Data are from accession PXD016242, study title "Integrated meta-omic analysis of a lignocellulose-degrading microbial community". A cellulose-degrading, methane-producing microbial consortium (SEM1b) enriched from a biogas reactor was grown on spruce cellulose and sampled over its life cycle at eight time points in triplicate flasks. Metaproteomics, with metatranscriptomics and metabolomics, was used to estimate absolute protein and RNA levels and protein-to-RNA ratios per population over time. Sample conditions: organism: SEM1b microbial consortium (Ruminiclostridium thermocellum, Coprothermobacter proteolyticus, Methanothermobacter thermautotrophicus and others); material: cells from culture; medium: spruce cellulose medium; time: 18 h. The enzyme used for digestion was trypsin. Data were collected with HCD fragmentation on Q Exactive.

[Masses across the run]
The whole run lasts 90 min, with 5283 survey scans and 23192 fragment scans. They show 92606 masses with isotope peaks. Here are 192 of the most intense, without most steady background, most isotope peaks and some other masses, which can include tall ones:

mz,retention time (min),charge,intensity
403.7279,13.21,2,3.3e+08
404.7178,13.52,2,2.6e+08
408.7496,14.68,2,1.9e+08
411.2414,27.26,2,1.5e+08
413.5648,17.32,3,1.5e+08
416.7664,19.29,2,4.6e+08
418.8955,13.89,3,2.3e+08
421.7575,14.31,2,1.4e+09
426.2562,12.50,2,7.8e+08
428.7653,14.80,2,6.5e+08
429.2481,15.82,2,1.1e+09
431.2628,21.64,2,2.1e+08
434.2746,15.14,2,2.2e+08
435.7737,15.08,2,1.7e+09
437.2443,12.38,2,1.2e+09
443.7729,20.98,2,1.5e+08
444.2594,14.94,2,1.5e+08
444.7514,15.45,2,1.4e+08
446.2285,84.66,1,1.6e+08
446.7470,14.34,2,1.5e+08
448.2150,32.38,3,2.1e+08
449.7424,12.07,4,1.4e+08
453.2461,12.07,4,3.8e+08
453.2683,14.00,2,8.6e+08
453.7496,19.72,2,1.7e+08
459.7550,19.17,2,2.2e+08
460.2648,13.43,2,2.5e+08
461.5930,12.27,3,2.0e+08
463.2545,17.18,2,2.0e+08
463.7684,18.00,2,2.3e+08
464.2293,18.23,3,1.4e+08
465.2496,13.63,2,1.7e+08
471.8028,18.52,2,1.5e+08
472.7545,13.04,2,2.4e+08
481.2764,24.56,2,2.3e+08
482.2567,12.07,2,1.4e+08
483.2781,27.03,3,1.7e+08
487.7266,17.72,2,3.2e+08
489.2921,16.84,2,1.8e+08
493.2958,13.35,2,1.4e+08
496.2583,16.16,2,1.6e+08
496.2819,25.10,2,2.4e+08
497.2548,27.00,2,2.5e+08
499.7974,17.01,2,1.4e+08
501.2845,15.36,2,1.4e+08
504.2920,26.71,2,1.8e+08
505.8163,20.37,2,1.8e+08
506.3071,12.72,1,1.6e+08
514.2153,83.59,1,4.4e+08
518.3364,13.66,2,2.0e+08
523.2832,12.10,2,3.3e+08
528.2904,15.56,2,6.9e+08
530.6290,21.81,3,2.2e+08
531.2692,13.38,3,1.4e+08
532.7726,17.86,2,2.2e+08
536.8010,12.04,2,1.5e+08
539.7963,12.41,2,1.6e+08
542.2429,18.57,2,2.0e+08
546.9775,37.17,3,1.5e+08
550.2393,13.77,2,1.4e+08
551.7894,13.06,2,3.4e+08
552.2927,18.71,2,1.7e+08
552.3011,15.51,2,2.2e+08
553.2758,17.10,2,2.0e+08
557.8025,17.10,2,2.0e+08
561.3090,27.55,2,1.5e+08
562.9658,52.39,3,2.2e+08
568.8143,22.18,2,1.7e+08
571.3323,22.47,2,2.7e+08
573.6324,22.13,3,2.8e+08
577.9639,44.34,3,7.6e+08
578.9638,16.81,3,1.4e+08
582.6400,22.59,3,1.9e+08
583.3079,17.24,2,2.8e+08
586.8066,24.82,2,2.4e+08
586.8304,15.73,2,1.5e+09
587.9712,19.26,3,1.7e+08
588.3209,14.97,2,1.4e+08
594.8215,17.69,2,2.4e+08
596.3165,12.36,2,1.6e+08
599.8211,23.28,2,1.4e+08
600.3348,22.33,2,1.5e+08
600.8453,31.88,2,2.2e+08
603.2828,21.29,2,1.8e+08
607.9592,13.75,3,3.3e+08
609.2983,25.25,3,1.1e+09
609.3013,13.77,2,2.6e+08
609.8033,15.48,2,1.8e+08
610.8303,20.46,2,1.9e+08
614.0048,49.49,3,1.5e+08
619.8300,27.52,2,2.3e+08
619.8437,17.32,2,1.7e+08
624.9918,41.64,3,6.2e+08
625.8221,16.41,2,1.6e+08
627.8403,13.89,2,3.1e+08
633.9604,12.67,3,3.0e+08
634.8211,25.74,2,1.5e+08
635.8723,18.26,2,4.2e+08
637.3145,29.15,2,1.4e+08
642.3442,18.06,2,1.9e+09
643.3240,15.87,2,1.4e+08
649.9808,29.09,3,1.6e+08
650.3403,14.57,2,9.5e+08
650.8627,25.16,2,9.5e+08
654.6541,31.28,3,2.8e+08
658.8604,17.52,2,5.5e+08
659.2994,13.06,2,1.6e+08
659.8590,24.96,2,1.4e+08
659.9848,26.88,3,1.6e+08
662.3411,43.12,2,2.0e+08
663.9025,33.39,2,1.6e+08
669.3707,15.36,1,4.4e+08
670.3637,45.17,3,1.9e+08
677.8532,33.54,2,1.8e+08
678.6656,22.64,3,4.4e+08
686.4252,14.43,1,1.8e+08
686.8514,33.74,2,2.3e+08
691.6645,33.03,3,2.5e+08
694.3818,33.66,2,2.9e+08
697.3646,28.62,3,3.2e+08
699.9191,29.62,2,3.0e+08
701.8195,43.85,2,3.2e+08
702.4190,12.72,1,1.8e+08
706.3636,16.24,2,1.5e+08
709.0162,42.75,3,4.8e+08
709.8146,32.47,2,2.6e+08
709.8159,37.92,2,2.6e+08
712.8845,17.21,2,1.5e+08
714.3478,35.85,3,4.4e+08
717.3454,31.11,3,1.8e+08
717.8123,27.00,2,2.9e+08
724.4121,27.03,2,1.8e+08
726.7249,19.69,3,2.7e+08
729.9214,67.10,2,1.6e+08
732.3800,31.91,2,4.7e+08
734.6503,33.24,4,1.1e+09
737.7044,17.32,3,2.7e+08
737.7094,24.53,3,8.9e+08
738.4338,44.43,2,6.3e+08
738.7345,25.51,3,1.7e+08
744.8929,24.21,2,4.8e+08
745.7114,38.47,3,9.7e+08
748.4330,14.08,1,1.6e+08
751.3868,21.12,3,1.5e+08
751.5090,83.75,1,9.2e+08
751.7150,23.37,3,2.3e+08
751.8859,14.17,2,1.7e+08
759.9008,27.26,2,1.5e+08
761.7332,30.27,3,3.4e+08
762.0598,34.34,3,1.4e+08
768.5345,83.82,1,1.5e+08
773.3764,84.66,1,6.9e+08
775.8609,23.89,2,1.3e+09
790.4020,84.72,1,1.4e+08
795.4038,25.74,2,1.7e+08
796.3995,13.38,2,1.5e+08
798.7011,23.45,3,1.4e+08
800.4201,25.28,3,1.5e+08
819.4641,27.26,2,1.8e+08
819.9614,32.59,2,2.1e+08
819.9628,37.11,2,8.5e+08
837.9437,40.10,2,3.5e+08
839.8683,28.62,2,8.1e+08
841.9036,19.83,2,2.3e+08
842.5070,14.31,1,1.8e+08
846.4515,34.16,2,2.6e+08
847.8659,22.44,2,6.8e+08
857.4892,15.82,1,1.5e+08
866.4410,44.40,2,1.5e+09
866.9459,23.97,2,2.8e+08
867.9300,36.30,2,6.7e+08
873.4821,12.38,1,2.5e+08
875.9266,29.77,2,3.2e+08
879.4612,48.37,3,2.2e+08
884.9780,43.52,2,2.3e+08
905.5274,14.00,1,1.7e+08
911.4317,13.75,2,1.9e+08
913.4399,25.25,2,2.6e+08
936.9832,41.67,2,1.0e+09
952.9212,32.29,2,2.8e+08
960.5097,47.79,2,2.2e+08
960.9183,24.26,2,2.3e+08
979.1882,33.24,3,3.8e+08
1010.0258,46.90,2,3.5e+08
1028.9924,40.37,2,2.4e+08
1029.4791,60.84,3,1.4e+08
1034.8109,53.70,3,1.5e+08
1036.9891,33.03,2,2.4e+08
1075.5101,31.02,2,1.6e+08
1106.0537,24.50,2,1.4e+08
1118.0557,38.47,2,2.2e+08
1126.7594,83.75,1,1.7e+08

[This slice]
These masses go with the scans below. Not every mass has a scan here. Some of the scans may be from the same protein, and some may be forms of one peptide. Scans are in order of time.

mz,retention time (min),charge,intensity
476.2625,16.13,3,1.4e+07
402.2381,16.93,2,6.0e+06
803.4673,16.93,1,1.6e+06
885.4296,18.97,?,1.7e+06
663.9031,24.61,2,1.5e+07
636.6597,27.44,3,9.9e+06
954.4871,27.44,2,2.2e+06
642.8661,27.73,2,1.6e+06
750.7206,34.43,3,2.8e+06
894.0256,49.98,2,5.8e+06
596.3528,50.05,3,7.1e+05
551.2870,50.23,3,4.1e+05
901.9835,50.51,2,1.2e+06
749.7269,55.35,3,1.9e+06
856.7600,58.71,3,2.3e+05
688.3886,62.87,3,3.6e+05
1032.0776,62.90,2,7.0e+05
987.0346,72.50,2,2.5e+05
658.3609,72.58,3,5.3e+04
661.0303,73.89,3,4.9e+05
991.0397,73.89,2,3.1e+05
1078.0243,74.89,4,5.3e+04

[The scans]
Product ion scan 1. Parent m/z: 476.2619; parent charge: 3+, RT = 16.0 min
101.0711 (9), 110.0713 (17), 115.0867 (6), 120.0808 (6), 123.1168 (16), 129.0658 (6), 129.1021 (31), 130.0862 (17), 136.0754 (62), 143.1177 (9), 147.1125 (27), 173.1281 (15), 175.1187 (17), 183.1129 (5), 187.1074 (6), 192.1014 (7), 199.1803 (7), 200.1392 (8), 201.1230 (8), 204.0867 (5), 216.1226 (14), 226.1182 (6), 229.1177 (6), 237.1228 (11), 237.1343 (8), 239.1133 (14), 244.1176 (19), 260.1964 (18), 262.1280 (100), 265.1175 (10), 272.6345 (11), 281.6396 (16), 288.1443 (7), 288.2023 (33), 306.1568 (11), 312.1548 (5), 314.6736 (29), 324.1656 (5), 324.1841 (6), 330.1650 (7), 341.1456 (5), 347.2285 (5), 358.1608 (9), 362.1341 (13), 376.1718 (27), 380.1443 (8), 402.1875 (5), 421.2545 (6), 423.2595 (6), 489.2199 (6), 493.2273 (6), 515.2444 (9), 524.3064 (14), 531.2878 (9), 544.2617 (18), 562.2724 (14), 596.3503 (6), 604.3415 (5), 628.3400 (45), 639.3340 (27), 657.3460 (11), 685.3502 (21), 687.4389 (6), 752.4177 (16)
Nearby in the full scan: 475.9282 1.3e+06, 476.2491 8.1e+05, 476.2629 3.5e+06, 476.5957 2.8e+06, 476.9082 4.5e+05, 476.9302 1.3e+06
Plausible peptides:
1) THHVSILDTYIK - almost certain, 99%
Source protein: 3-phosphoshikimate 1-carboxyvinyltransferase (aroA, A3DGD9, Acetivibrio thermocellus)
Ion assignments:
- 110.0713: H immonium
- 129.1021: y1-H2O
- 130.0862: y1-NH3
- 136.0754: Y immonium
- 147.1125: y1
- 229.1177: b4-H2O^2+
- 239.1133: b2
- 260.1964: y2
- 272.6345: b5-H2O^2+
- 281.6396: b5^2+
- 306.1568: int(HVS-H2O)
- 312.1548: int(LDT-H2O)
- 324.1656: int(HVS)
- 330.1650: int(LDT)
- 358.1608: b3-H2O
- 362.1341: int(DTY-H2O)
- 376.1718: b3
- 380.1443: int(DTY)
- 423.2595: y3
- 493.2273: int(LDTY)
- 524.3064: y4
- 544.2617: b5-H2O
- 562.2724: b5
- 639.3340: y5
- 657.3460: b6-H2O
- 752.4177: y6

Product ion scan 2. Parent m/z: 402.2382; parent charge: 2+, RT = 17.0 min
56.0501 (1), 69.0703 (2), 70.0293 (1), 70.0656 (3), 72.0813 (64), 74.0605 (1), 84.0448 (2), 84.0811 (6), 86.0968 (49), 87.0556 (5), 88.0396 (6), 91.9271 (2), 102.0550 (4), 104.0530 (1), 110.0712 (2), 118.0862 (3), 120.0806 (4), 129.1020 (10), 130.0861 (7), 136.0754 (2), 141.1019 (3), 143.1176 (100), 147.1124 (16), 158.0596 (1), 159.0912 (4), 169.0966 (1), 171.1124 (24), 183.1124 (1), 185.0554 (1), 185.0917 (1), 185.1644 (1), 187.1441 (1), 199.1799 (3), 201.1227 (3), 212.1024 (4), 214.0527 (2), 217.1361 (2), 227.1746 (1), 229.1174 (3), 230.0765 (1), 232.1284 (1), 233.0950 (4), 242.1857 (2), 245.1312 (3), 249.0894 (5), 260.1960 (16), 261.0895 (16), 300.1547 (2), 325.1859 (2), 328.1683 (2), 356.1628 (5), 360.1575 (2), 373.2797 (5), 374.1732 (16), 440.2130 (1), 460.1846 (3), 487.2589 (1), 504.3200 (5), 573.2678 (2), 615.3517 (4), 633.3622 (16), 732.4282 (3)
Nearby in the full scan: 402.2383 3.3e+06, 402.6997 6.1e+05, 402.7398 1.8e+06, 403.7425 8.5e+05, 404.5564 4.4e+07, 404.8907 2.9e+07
Plausible peptides:
1) AVEMLLK - almost certain, 99%
Source protein: Glycine reductase (SAMN05660923_01936, A0A1H3A0K6, Tepidimicrobium xylanilyticum)
Ion assignments:
- 72.0813: V immonium
- 84.0448: E-H2O immonium
- 84.0811: K-NH3 immonium
- 86.0968: L/I immonium
- 102.0550: E immonium
- 104.0530: M immonium
- 129.1020: y1-H2O
- 130.0861: y1-NH3
- 143.1176: a2
- 147.1124: y1
- 171.1124: b2
- 199.1799: int(LL-CO)
- 201.1227: int(VE-CO)
- 217.1361: int(ML-CO)
- 227.1746: int(LL)
- 229.1174: int(VE)
- 233.0950: int(EM-CO)
- 242.1857: y2-H2O
- 245.1312: int(ML)
- 260.1960: y2
- 261.0895: int(EM)
- 300.1547: b3
- 356.1628: int(EML-H2O)
- 360.1575: int(VEM)
- 373.2797: y3
- 374.1732: int(EML)
- 487.2589: int(EMLL)
- 504.3200: y4
- 615.3517: y5-H2O
- 633.3622: y5
- 732.4282: y6

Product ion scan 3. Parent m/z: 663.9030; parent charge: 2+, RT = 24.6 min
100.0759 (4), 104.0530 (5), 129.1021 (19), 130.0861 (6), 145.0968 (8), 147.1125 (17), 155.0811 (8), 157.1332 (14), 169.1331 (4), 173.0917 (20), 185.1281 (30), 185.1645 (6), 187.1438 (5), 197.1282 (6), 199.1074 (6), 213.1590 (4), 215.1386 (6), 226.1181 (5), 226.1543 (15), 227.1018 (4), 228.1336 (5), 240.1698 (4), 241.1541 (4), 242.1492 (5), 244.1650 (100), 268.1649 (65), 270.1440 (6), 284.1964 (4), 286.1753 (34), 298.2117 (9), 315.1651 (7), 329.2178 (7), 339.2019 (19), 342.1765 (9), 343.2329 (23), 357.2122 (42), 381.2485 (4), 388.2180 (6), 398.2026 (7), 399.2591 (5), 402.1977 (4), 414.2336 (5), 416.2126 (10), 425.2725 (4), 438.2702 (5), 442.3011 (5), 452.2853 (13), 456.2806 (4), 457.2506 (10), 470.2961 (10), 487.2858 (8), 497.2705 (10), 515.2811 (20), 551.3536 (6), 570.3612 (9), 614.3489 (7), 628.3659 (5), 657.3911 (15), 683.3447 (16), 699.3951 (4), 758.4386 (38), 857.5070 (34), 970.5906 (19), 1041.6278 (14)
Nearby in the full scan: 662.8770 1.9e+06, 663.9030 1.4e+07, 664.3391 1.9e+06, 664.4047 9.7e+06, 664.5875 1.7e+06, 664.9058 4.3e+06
Plausible peptides:
1) ATIAIVTSGGIVPK - almost certain, 99%
Source protein: Glycine reductase (SAMN05660923_01936, A0A1H3A0K6, Tepidimicrobium xylanilyticum)
Ion assignments:
- 129.1021: y1-H2O
- 130.0861: y1-NH3
- 145.0968: a2
- 147.1125: y1
- 155.0811: b2-H2O
- 157.1332: int(IA-CO)
- 169.1331: int(VP-CO)
- 173.0917: b2
- 185.1281: int(IA)
- 185.1645: int(IV-CO)
- 187.1438: int(TI-CO)
- 197.1282: int(VP)
- 213.1590: int(IV)
- 215.1386: int(TI)
- 226.1543: y2-H2O
- 228.1336: int(GGI)
- 244.1650: y2
- 268.1649: b3-H2O
- 284.1964: int(AIV)
- 286.1753: b3
- 298.2117: int(IAI)
- 315.1651: int(SGGI)
- 329.2178: a4
- 339.2019: b4-H2O
- 343.2329: y3
- 357.2122: b4
- 399.2591: int(TIAI)
- 442.3011: a5
- 452.2853: b5-H2O
- 470.2961: b5
- 551.3536: b6-H2O
- 570.3612: y6
- 657.3911: y7
- 758.4386: y8
- 857.5070: y9
- 970.5906: y10
- 1041.6278: y11

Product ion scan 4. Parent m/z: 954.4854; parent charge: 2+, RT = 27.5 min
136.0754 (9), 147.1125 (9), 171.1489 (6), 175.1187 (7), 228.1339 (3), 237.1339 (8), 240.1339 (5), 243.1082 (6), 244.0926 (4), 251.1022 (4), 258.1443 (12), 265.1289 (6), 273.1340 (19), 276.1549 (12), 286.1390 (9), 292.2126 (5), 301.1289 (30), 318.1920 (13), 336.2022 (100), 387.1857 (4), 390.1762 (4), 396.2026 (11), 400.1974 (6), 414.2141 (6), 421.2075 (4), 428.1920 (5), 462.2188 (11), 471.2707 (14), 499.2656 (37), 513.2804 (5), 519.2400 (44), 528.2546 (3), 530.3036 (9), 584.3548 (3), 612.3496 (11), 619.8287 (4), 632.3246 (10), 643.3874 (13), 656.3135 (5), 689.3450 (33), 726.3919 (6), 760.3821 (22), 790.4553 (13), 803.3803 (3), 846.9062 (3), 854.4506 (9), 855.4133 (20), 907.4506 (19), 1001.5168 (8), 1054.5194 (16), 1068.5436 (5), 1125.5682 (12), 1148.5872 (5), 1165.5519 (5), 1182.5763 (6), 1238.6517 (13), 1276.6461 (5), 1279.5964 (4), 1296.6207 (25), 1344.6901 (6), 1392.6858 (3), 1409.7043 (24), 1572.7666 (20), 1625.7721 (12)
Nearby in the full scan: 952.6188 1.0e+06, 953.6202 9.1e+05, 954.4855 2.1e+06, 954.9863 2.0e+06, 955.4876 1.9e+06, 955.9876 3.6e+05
Plausible peptides:
1) VVHYINQFFAGIGGEEK - almost certain, 99%
Source protein: Glycine reductase (SAMN05660923_01936, A0A1H3A0K6, Tepidimicrobium xylanilyticum)
Ion assignments:
- 136.0754: Y immonium
- 147.1125: y1
- 171.1489: a2
- 228.1339: int(IN)
- 237.1339: int(VH)
- 243.1082: int(NQ)
- 244.0926: int(GGE)
- 258.1443: y2-H2O
- 273.1340: int(HY-CO)
- 276.1549: y2
- 301.1289: int(HY)
- 318.1920: b3-H2O
- 336.2022: b3
- 387.1857: y3-H2O
- 390.1762: int(NQF)
- 400.1974: int(VHY)
- 414.2141: int(HYI)
- 462.2188: y4
- 471.2707: a4
- 499.2656: b4
- 513.2804: int(VHYI)
- 519.2400: y5
- 528.2546: int(HYIN)
- 584.3548: a5
- 612.3496: b5
- 632.3246: y6
- 689.3450: y7
- 726.3919: b6
- 760.3821: y8
- 846.9062: y15-NH3^2+
- 854.4506: b7
- 855.4133: y15^2+
- 907.4506: y9
- 1001.5168: b8
- 1054.5194: y10
- 1148.5872: b9
- 1165.5519: y11-NH3
- 1182.5763: y11
- 1276.6461: b11
- 1279.5964: y12-NH3
- 1296.6207: y12
- 1392.6858: y13-NH3
- 1409.7043: y13
- 1572.7666: y14

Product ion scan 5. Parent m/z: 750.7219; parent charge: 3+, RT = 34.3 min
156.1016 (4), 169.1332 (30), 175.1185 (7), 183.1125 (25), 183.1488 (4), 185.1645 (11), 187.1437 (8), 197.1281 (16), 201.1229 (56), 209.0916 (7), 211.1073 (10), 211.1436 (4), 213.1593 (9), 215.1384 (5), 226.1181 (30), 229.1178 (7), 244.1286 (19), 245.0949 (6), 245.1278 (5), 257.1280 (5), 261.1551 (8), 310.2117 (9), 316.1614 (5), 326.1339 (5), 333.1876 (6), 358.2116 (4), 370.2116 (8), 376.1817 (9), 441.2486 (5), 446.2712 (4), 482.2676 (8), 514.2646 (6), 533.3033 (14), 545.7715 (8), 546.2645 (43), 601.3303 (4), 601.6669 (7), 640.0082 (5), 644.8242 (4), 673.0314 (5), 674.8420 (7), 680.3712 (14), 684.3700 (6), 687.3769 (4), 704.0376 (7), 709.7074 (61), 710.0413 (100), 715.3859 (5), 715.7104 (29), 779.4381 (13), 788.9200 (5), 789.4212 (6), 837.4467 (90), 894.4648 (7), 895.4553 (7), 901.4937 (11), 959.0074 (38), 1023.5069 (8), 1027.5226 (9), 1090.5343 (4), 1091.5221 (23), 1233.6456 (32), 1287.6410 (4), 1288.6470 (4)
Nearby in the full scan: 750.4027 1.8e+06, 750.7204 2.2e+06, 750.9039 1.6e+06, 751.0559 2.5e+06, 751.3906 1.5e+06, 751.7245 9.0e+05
Plausible peptides: no confident match

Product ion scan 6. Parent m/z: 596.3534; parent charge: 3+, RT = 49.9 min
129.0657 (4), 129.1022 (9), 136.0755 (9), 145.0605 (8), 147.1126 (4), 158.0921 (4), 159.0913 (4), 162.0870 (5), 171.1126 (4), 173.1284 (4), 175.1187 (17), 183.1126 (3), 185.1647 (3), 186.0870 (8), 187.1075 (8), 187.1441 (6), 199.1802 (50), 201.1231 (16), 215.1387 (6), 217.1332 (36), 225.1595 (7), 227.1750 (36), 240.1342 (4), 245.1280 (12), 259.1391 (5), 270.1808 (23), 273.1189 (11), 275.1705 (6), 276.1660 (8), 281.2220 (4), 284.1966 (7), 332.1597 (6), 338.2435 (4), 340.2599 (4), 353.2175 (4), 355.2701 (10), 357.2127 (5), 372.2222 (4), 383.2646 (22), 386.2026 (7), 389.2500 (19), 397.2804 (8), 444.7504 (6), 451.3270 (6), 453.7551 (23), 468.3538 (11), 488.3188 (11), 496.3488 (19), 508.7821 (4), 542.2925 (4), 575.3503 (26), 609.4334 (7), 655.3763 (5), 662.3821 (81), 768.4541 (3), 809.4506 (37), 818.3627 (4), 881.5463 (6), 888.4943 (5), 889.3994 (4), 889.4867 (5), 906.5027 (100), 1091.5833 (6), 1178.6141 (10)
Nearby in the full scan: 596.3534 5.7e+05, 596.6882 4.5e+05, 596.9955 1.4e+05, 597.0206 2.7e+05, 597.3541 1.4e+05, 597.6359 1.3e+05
Plausible peptides:
1) LLLGVLSGQPFSSVLTR - almost certain, 99%
Source protein: 3-phosphoshikimate 1-carboxyvinyltransferase (aroA, A3DGD9, Acetivibrio thermocellus)
Ion assignments:
- 145.0605: int(SG)
- 158.0921: y1-NH3
- 171.1126: int(LG)
- 173.1284: int(LS-CO)
- 175.1187: y1
- 183.1126: int(LS-H2O)
- 186.0870: int(GQ)
- 187.1075: int(SV)
- 187.1441: int(LT-CO)
- 199.1802: a2
- 201.1231: int(LS)
- 215.1387: int(LT)
- 217.1332: int(PF-CO)
- 227.1750: b2
- 245.1280: int(PF)
- 259.1391: y2-NH3
- 270.1808: int(LGV)
- 273.1189: int(SGQ)
- 276.1660: y2
- 284.1966: int(LLG)
- 332.1597: int(PFS)
- 340.2599: b3
- 357.2127: int(GVLS)
- 372.2222: y3-NH3
- 383.2646: int(LLGV)
- 386.2026: int(LSGQ)
- 389.2500: y3
- 397.2804: b4
- 444.7504: y8-H2O^2+
- 453.7551: y8^2+
- 468.3538: a5
- 488.3188: y4
- 496.3488: b5
- 508.7821: y9-H2O^2+
- 575.3503: y5
- 609.4334: b6
- 662.3821: y6
- 809.4506: y7
- 881.5463: b9
- 888.4943: y8-H2O
- 906.5027: y8
- 1091.5833: y10
- 1178.6141: y11

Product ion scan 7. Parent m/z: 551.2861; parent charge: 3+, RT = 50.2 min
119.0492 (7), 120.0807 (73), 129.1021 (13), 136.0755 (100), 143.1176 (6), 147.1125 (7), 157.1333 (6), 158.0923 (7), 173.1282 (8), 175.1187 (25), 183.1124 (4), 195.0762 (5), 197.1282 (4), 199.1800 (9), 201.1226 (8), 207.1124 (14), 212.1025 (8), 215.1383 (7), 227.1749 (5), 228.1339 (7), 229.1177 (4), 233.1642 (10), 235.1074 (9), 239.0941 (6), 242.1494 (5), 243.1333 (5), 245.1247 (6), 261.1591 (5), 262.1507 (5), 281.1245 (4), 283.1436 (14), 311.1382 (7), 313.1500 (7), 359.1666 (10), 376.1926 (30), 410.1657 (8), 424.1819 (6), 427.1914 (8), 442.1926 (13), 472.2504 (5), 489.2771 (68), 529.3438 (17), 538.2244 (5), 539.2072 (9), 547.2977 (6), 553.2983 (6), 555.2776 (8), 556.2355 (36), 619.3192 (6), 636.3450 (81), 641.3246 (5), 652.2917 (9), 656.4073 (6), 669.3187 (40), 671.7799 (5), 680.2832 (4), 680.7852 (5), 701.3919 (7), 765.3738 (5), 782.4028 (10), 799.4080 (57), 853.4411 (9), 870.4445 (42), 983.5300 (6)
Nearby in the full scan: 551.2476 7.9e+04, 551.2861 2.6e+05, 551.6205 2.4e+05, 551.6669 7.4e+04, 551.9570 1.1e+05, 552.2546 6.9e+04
Plausible peptides:
1) NPSGAEILAYFLNSR - almost certain, 99%
Source protein: Peptidase, M28 family (COPRO5265_0243, B5Y765, Coprothermobacter proteolyticus)
Ion assignments:
- 120.0807: F immonium
- 136.0755: Y immonium
- 158.0923: y1-NH3
- 175.1187: y1
- 195.0762: b2-NH3
- 199.1800: int(IL-CO)
- 207.1124: int(AY-CO)
- 212.1025: b2
- 215.1383: int(EI-CO)
- 227.1749: int(IL)
- 228.1339: int(LN)
- 233.1642: int(FL-CO)
- 235.1074: int(AY)
- 243.1333: int(EI)
- 245.1247: y2-NH3
- 261.1591: int(FL)
- 262.1507: y2
- 281.1245: b3-H2O
- 283.1436: int(YF-CO)
- 311.1382: int(YF)
- 313.1500: int(PSGA)
- 359.1666: y3-NH3
- 376.1926: y3
- 410.1657: b5-NH3
- 427.1914: b5
- 442.1926: int(PSGAE)
- 472.2504: y4-NH3
- 489.2771: y4
- 538.2244: b6-H2O
- 539.2072: b6-NH3
- 555.2776: int(PSGAEI)
- 556.2355: b6
- 619.3192: y5-NH3
- 636.3450: y5
- 641.3246: a7
- 652.2917: b7-NH3
- 669.3187: b7
- 765.3738: b8-NH3
- 782.4028: b8
- 799.4080: y6
- 853.4411: b9
- 870.4445: y7
- 983.5300: y8

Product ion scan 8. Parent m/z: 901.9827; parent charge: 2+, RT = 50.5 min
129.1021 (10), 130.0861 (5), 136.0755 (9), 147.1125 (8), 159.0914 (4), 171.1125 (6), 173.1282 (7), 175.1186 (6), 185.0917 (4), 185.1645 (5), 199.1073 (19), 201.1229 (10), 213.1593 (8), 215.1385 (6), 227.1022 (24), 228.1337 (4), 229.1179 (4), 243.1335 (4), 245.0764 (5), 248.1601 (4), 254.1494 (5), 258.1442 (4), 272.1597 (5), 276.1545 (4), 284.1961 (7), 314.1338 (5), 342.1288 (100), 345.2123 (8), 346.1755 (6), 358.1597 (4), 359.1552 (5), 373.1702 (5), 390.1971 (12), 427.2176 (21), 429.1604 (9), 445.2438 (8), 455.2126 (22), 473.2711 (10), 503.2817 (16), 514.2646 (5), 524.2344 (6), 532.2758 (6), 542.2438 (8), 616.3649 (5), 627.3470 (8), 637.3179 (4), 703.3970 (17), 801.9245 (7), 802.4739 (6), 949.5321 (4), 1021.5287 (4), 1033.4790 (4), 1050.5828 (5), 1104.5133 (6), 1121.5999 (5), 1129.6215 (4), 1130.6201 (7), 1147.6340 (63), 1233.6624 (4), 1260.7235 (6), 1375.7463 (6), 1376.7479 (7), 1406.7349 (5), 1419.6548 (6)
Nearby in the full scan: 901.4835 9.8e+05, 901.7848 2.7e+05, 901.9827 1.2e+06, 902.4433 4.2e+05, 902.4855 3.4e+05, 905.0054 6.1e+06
Plausible peptides:
1) LSPEDLPTFVSILNEK picked at isotope +1 - almost certain, 99%
Source protein: Radical SAM domain protein (COPRO5265_0683, B5Y8D4, Coprothermobacter proteolyticus)
Ion assignments:
- 129.1021: y1-H2O
- 130.0861: y1-NH3
- 147.1125: y1
- 173.1282: a2
- 201.1229: b2
- 258.1442: y2-H2O
- 276.1545: y2
- 314.1338: int(SPE)
- 342.1288: int(PED)
- 346.1755: int(PTF)
- 358.1597: int(EDL)
- 373.1702: y3-NH3
- 390.1971: y3
- 427.2176: b4
- 429.1604: int(SPED)
- 445.2438: int(PTFV)
- 455.2126: int(PEDL)
- 503.2817: y4
- 524.2344: b5-H2O
- 532.2758: int(PTFVS)
- 542.2438: b5
- 616.3649: y5
- 637.3179: b6-H2O
- 703.3970: y6
- 949.5321: y8
- 1050.5828: y9
- 1129.6215: y10-H2O
- 1130.6201: y10-H2O isotope
- 1147.6340: y10
- 1260.7235: y11
- 1375.7463: y12
- 1376.7479: y12 isotope

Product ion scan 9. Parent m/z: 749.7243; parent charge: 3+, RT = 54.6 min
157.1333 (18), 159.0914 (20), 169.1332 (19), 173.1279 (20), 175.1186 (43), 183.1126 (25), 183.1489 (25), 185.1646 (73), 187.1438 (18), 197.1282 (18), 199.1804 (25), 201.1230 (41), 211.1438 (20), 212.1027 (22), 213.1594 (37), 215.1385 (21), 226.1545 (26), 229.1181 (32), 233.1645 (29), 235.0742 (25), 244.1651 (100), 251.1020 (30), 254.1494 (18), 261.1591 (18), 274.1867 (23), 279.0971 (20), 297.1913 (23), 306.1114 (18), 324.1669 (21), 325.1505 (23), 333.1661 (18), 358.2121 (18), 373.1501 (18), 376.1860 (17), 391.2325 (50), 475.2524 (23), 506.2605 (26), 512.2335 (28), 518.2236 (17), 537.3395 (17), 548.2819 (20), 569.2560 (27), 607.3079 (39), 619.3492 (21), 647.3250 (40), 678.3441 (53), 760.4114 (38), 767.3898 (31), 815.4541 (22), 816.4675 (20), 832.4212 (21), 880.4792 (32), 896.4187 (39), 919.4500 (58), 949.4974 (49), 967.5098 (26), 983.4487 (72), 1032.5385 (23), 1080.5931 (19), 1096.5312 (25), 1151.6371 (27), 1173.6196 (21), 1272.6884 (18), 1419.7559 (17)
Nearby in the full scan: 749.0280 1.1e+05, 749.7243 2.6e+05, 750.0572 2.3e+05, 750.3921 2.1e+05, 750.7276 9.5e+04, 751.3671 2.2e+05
Plausible peptides:
1) VIGPGLEDVSLALSM(ox)AATDFPK - almost certain, 99%
Source protein: Bifunctional NAD(P)H-hydrate repair enzyme (nnrE, B5Y8E3, Coprothermobacter proteolyticus)
Ion assignments:
- 185.1646: a2
- 212.1027: int(GPG)
- 213.1594: b2
- 226.1545: y2-H2O
- 244.1651: y2
- 306.1114: int(SM(ox)A)
- 391.2325: y3
- 506.2605: y4
- 512.2335: int(PGLED)
- 537.3395: b6
- 607.3079: y5
- 678.3441: y6
- 832.4212: y8-CH4SO
- 880.4792: b9
- 896.4187: y8
- 919.4500: y9-CH4SO
- 949.4974: b10-H2O
- 967.5098: b10
- 983.4487: y9
- 1032.5385: y10-CH4SO
- 1080.5931: b11
- 1096.5312: y10
- 1151.6371: b12

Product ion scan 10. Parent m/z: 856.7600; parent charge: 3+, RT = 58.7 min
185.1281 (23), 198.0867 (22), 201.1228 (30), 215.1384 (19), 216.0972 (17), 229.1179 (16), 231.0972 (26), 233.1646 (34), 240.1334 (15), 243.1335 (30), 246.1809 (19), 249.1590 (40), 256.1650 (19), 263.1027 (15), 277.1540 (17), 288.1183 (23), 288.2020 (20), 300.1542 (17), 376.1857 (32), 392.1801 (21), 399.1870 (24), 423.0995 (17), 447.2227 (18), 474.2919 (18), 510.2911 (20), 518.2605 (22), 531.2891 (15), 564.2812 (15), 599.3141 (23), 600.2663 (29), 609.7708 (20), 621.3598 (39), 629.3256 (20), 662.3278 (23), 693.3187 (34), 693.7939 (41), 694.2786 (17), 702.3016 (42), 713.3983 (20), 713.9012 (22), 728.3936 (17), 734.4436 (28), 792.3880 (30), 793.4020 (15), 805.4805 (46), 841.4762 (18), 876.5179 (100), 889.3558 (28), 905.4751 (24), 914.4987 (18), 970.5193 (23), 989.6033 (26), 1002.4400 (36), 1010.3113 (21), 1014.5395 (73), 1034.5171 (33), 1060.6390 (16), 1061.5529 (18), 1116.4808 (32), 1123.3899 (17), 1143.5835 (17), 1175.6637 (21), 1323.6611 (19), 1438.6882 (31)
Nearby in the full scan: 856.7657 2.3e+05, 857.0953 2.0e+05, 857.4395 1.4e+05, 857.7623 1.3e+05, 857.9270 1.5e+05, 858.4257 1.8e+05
Plausible peptides:
1) SIESILFEDYQVEPAALMEVAGR picked at isotope +1 - more likely than not, 75%
Source protein: Bifunctional NAD(P)H-hydrate repair enzyme (nnrE, B5Y8E3, Coprothermobacter proteolyticus), if the peptide is right
Ion assignments:
- 201.1228: b2
- 399.1870: b4-H2O
- 531.2891: y5
- 662.3278: y6
- 1014.5395: y10
- 1143.5835: y11

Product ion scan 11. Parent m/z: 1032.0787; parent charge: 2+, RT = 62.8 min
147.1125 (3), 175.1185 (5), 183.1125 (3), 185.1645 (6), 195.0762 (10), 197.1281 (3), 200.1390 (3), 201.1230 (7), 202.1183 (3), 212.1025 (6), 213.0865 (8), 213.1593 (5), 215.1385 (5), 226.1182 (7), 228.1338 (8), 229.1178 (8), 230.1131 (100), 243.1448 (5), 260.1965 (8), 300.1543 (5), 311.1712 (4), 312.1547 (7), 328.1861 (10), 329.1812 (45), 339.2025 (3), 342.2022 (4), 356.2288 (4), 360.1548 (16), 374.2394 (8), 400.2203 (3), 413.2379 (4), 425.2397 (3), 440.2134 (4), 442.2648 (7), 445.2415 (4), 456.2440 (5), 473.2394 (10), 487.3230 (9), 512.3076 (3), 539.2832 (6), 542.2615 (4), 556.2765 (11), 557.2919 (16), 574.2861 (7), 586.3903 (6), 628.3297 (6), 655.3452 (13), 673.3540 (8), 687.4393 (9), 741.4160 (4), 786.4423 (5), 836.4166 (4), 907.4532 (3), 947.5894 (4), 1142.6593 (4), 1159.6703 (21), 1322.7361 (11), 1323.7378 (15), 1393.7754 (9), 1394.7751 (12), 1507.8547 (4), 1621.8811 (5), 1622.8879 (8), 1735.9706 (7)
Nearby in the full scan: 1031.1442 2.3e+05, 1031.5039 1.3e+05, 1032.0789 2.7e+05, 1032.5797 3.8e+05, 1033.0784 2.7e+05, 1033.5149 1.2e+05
Plausible peptides:
1) TQVLDIAYPDFITVLNKL - almost certain, 99%
Source protein: 3-phosphoshikimate 1-carboxyvinyltransferase (aroA, A3DGD9, Acetivibrio thermocellus)
Ion assignments:
- 183.1125: int(TV-H2O)
- 185.1645: int(VL-CO)
- 197.1281: int(IT-H2O)
- 200.1390: int(QV-CO)
- 201.1230: int(TV)
- 202.1183: a2
- 212.1025: b2-H2O
- 213.0865: b2-NH3
- 213.1593: int(VL)
- 215.1385: int(IT)
- 228.1338: int(QV)
- 229.1178: int(LD)
- 230.1131: b2
- 243.1448: int(NK)
- 260.1965: y2
- 300.1543: int(DIA)
- 311.1712: b3-H2O
- 312.1547: b3-NH3
- 328.1861: int(VLD)
- 329.1812: b3
- 342.2022: int(LDI)
- 356.2288: y3-H2O
- 360.1548: int(PDF)
- 374.2394: y3
- 413.2379: int(LDIA)
- 425.2397: b4-NH3
- 442.2648: b4
- 445.2415: int(IAYP)
- 456.2440: int(QVLD)
- 473.2394: int(PDFI)
- 487.3230: y4
- 539.2832: b5-H2O
- 557.2919: b5
- 574.2861: int(PDFIT)
- 586.3903: y5
- 673.3540: int(PDFITV)
- 687.4393: y6
- 741.4160: b7
- 947.5894: y8
- 1159.6703: y10
- 1322.7361: y11
- 1323.7378: y11 isotope
- 1393.7754: y12
- 1394.7751: y12 isotope
- 1621.8811: y14
- 1622.8879: y14 isotope

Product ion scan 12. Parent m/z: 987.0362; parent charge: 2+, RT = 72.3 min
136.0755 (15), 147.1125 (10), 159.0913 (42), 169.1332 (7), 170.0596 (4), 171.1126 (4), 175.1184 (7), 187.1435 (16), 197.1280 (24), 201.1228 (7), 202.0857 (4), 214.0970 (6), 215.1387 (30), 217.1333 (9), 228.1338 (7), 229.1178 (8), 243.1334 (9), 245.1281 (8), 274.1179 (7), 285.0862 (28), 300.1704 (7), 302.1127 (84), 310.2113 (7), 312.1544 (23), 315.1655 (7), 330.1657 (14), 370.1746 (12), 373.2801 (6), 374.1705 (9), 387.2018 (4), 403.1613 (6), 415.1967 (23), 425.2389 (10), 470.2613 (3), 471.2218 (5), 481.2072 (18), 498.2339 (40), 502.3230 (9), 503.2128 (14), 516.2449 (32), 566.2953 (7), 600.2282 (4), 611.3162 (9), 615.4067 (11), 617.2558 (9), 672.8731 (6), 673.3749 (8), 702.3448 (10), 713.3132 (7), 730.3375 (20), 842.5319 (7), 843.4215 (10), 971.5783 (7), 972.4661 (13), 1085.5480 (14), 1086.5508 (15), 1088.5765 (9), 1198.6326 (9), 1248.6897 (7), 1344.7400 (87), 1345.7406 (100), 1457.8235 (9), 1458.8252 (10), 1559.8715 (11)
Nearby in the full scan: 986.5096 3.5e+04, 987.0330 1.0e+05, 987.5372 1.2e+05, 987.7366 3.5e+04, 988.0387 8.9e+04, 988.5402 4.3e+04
Plausible peptides:
1) WDITLPFEENLLELIK - almost certain, 99%
Source protein: Radical SAM domain protein (COPRO5265_0683, B5Y8D4, Coprothermobacter proteolyticus)
Ion assignments:
- 147.1125: y1
- 159.0913: W immonium
- 274.1179: a2
- 302.1127: b2
- 312.1544: int(DIT-H2O)
- 330.1657: int(DIT)
- 373.2801: y3
- 374.1705: int(PFE)
- 387.2018: a3
- 415.1967: b3
- 470.2613: int(ENLL)
- 498.2339: b4-H2O
- 502.3230: y4
- 503.2128: int(PFEE)
- 516.2449: b4
- 611.3162: b5-H2O
- 615.4067: y5
- 617.2558: int(PFEEN)
- 672.8731: y11^2+
- 673.3749: y11^2+ isotope
- 730.3375: int(PFEENL)
- 842.5319: y7
- 971.5783: y8
- 1344.7400: y11
- 1345.7406: y11 isotope
- 1457.8235: y12
- 1458.8252: y12 isotope

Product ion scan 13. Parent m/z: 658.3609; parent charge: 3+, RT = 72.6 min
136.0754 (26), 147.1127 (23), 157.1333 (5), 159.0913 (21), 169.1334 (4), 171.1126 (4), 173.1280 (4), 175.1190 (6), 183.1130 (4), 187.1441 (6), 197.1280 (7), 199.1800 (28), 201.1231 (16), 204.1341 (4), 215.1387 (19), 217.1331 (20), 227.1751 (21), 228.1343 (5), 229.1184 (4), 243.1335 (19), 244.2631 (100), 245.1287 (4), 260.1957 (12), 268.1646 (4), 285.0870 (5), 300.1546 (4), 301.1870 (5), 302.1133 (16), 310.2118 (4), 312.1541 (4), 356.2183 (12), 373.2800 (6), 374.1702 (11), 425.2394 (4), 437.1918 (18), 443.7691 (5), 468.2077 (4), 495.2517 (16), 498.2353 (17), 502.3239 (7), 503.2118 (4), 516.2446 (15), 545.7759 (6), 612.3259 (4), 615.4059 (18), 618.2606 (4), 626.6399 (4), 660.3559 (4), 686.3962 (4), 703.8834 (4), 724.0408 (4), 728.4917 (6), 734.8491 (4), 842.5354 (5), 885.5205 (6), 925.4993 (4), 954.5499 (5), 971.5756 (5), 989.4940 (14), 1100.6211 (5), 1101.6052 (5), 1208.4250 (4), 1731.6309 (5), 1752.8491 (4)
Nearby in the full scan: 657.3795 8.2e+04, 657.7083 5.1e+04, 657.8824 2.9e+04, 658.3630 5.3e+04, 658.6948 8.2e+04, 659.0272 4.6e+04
Same neutral mass as scan 12, at another charge and at about the same time. The peaks in common include that scan's b2, b4, y1, y3, y4, y5, y7 and y8.
Plausible peptides:
1) WDITLPFEENLLELIK - almost certain, 99%
Source protein: Radical SAM domain protein (COPRO5265_0683, B5Y8D4, Coprothermobacter proteolyticus)
Ion assignments:
- 147.1127: y1
- 159.0913: W immonium
- 187.1441: y3^2+
- 260.1957: y2
- 302.1133: b2
- 356.2183: int(LLE)
- 373.2800: y3
- 374.1702: int(PFE)
- 498.2353: b4-H2O
- 502.3239: y4
- 503.2118: int(PFEE)
- 516.2446: b4
- 615.4059: y5
- 728.4917: y6
- 842.5354: y7
- 954.5499: y8-NH3
- 971.5756: y8
- 1100.6211: y9

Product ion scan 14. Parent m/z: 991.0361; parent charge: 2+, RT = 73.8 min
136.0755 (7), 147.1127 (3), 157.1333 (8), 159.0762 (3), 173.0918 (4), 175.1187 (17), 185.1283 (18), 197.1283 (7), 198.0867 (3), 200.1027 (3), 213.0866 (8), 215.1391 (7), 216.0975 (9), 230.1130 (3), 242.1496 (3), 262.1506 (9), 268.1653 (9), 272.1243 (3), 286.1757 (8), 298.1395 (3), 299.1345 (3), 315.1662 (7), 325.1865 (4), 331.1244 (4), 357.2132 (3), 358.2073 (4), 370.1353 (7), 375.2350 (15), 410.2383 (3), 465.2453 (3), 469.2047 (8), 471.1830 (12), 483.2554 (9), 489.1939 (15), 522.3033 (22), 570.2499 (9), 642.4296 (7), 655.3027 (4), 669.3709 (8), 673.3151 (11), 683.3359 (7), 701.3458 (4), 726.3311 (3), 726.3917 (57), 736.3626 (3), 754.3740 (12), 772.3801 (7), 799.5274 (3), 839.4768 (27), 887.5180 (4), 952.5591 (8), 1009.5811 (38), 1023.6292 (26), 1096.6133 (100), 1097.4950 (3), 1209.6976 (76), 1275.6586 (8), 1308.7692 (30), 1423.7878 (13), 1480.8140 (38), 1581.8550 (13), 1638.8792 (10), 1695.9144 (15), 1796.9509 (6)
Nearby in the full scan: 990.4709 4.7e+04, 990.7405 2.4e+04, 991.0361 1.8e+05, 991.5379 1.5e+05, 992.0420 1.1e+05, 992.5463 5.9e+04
Plausible peptides:
1) LATGGTGDVLSGLIGFFLSR - highly likely, 90%
Source protein: Bifunctional NAD(P)H-hydrate repair enzyme (nnrE, B5Y8E3, Coprothermobacter proteolyticus)
Ion assignments:
- 157.1333: a2
- 159.0762: int(TG)
- 173.0918: int(AT)
- 175.1187: y1
- 185.1283: b2
- 198.0867: int(TGG-H2O)
- 216.0975: int(TGG)
- 230.1130: int(ATG)
- 262.1506: y2
- 268.1653: b3-H2O
- 272.1243: int(GDV)
- 286.1757: b3
- 325.1865: b4-H2O
- 331.1244: int(GTGD)
- 357.2132: int(VLSG)
- 358.2073: y3-NH3
- 375.2350: y3
- 465.2453: int(IGFF)
- 483.2554: b6-H2O
- 522.3033: y4
- 655.3027: b8-H2O
- 669.3709: y5
- 673.3151: b8
- 726.3917: y6
- 754.3740: b9-H2O
- 772.3801: b9
- 839.4768: y7
- 952.5591: y8
- 1009.5811: y9
- 1096.6133: y10
- 1209.6976: y11
- 1308.7692: y12
- 1423.7878: y13
- 1480.8140: y14
- 1581.8550: y15
- 1638.8792: y16
- 1695.9144: y17
- 1796.9509: y18

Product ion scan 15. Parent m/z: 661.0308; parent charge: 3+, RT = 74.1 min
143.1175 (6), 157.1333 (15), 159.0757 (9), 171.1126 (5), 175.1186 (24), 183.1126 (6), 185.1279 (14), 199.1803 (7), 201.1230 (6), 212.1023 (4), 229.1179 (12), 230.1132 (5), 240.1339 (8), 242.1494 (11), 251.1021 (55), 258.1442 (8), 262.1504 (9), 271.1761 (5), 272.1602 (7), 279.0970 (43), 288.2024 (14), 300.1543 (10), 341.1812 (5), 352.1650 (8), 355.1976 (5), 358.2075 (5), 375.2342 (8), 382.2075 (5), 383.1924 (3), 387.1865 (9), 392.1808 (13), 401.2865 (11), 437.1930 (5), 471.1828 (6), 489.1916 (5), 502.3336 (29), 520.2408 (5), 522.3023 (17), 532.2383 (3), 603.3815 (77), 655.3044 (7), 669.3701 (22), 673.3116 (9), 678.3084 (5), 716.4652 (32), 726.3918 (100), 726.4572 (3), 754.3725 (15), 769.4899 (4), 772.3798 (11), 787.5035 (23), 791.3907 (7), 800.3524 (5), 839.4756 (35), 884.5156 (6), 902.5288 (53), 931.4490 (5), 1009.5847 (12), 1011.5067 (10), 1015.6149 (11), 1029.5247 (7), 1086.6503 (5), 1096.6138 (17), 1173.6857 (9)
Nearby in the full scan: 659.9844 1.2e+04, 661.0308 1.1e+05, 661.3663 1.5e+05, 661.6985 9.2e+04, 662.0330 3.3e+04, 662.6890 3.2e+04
The same neutral mass as scan 14, at another charge and at about the same time. Shared peaks include scan 14's y2, y3, y4, y5, y6, y7, y9 and y10.
Plausible peptides:
1) LATGGTGDVLSGLIGFFLSR - almost certain, 99%
Source protein: Bifunctional NAD(P)H-hydrate repair enzyme (nnrE, B5Y8E3, Coprothermobacter proteolyticus)
Ion assignments:
- 157.1333: a2
- 175.1186: y1
- 185.1279: b2
- 212.1023: int(ATG-H2O)
- 230.1132: int(ATG)
- 240.1339: int(LSG-H2O)
- 258.1442: int(LSG)
- 262.1504: y2
- 352.1650: int(GFF)
- 358.2075: y3-NH3
- 375.2342: y3
- 382.2075: b5-H2O
- 522.3023: y4
- 655.3044: b8-H2O
- 669.3701: y5
- 673.3116: b8
- 726.3918: y6
- 754.3725: b9-H2O
- 772.3798: b9
- 839.4756: y7
- 1009.5847: y9
- 1011.5067: b12-H2O
- 1029.5247: b12
- 1096.6138: y10

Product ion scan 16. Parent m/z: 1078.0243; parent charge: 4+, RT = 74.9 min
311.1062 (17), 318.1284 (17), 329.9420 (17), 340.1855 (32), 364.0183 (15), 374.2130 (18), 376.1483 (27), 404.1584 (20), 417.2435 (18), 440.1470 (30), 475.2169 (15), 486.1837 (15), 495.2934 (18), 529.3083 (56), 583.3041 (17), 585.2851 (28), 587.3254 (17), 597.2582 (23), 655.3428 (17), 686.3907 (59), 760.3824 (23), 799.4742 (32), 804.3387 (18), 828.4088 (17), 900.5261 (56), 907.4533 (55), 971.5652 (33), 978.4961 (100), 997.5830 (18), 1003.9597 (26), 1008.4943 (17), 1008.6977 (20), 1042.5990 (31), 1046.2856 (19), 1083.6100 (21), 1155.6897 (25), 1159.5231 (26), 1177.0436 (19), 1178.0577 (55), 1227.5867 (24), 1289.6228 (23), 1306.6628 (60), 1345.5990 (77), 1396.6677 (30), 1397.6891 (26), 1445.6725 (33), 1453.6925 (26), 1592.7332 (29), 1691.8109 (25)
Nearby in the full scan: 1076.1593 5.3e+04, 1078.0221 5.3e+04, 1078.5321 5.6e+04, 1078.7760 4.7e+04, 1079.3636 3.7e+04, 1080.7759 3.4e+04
Plausible peptides:
1) DYPVLNAGGAM(ox)ALIN(deam)PELVSFIADEVFVGEADEEWPEKR picked at isotope +1 - about even, 45%
2) DYPVLNAGGAM(ox)ALINPELVSFIADEVFVGEADEEWPEKR picked at isotope +2 - less likely, 10%
Deamidation and a 13C precursor both add about 1 Da.
Source protein: Radical SAM domain protein (COPRO5265_0683, B5Y8D4, Coprothermobacter proteolyticus), if the peptide is right
Ion assignments (top candidate):
- 376.1483: b3
- 475.2169: b4
- 529.3083: y4
- 1159.5231: y9
- 1177.0436: y20^2+
- 1289.6228: b13
- 1345.5990: y11
- 1453.6925: y25^2+

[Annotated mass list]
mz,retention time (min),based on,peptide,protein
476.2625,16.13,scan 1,THHVSILDTYIK,aroA
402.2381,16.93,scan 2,AVEMLLK,Glycine reductase (A0A1H3A0K6)
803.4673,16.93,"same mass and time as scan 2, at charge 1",AVEMLLK,Glycine reductase (A0A1H3A0K6)
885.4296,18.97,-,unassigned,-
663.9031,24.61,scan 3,ATIAIVTSGGIVPK,Glycine reductase (A0A1H3A0K6)
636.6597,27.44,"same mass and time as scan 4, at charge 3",VVHYINQFFAGIGGEEK,Glycine reductase (A0A1H3A0K6)
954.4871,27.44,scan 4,VVHYINQFFAGIGGEEK,Glycine reductase (A0A1H3A0K6)
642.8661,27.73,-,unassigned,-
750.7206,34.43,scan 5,unassigned,-
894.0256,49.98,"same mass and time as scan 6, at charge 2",LLLGVLSGQPFSSVLTR,aroA
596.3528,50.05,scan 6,LLLGVLSGQPFSSVLTR,aroA
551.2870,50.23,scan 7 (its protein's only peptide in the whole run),NPSGAEILAYFLNSR,"Peptidase, M28 family (B5Y765) (rests on one peptide)"
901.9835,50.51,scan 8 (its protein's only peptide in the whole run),LSPEDLPTFVSILNEK picked at isotope +1,Radical SAM domain protein (B5Y8D4) (rests on one peptide)
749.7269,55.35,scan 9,VIGPGLEDVSLALSM(ox)AATDFPK,nnrE
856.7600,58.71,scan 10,SIESILFEDYQVEPAALMEVAGR picked at isotope +1 (uncertain),"nnrE, if the peptide is right"
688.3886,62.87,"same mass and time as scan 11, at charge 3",TQVLDIAYPDFITVLNKL,aroA
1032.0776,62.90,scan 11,TQVLDIAYPDFITVLNKL,aroA
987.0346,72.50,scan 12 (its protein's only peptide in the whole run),WDITLPFEENLLELIK,Radical SAM domain protein (B5Y8D4) (rests on one peptide)
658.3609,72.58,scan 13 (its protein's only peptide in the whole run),WDITLPFEENLLELIK,Radical SAM domain protein (B5Y8D4) (rests on one peptide)
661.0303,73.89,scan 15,LATGGTGDVLSGLIGFFLSR,nnrE
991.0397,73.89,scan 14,LATGGTGDVLSGLIGFFLSR,nnrE
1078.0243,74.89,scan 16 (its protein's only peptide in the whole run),DYPVLNAGGAM(ox)ALIN(deam)PELVSFIADEVFVGEADEEWPEKR picked at isotope +1 (only a guess),"Radical SAM domain protein (B5Y8D4), if the peptide is right (rests on one peptide)"

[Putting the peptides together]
- Scans 1, 6 and 11: 3 peptides of 3-phosphoshikimate 1-carboxyvinyltransferase (aroA, A3DGD9, Acetivibrio thermocellus). These scans cover residues 96-112, 157-168 and 406-423 of its 423 residues.
- Scans 2, 3 and 4: 3 peptides of Glycine reductase (SAMN05660923_01936, A0A1H3A0K6, Tepidimicrobium xylanilyticum). These scans cover residues 6-22, 191-197 and 228-241 of its 349 residues.
- Scans 8, 12 and 13: 2 peptides of Radical SAM domain protein (COPRO5265_0683, B5Y8D4, Coprothermobacter proteolyticus). These scans cover residues 88-103 and 416-431 of its 446 residues. Scan 16 may belong here too.
- Scans 9, 14 and 15: 2 peptides of Bifunctional NAD(P)H-hydrate repair enzyme (nnrE, B5Y8E3, Coprothermobacter proteolyticus). These scans cover residues 283-304 and 386-405 of its 450 residues. Scan 10 may belong here too.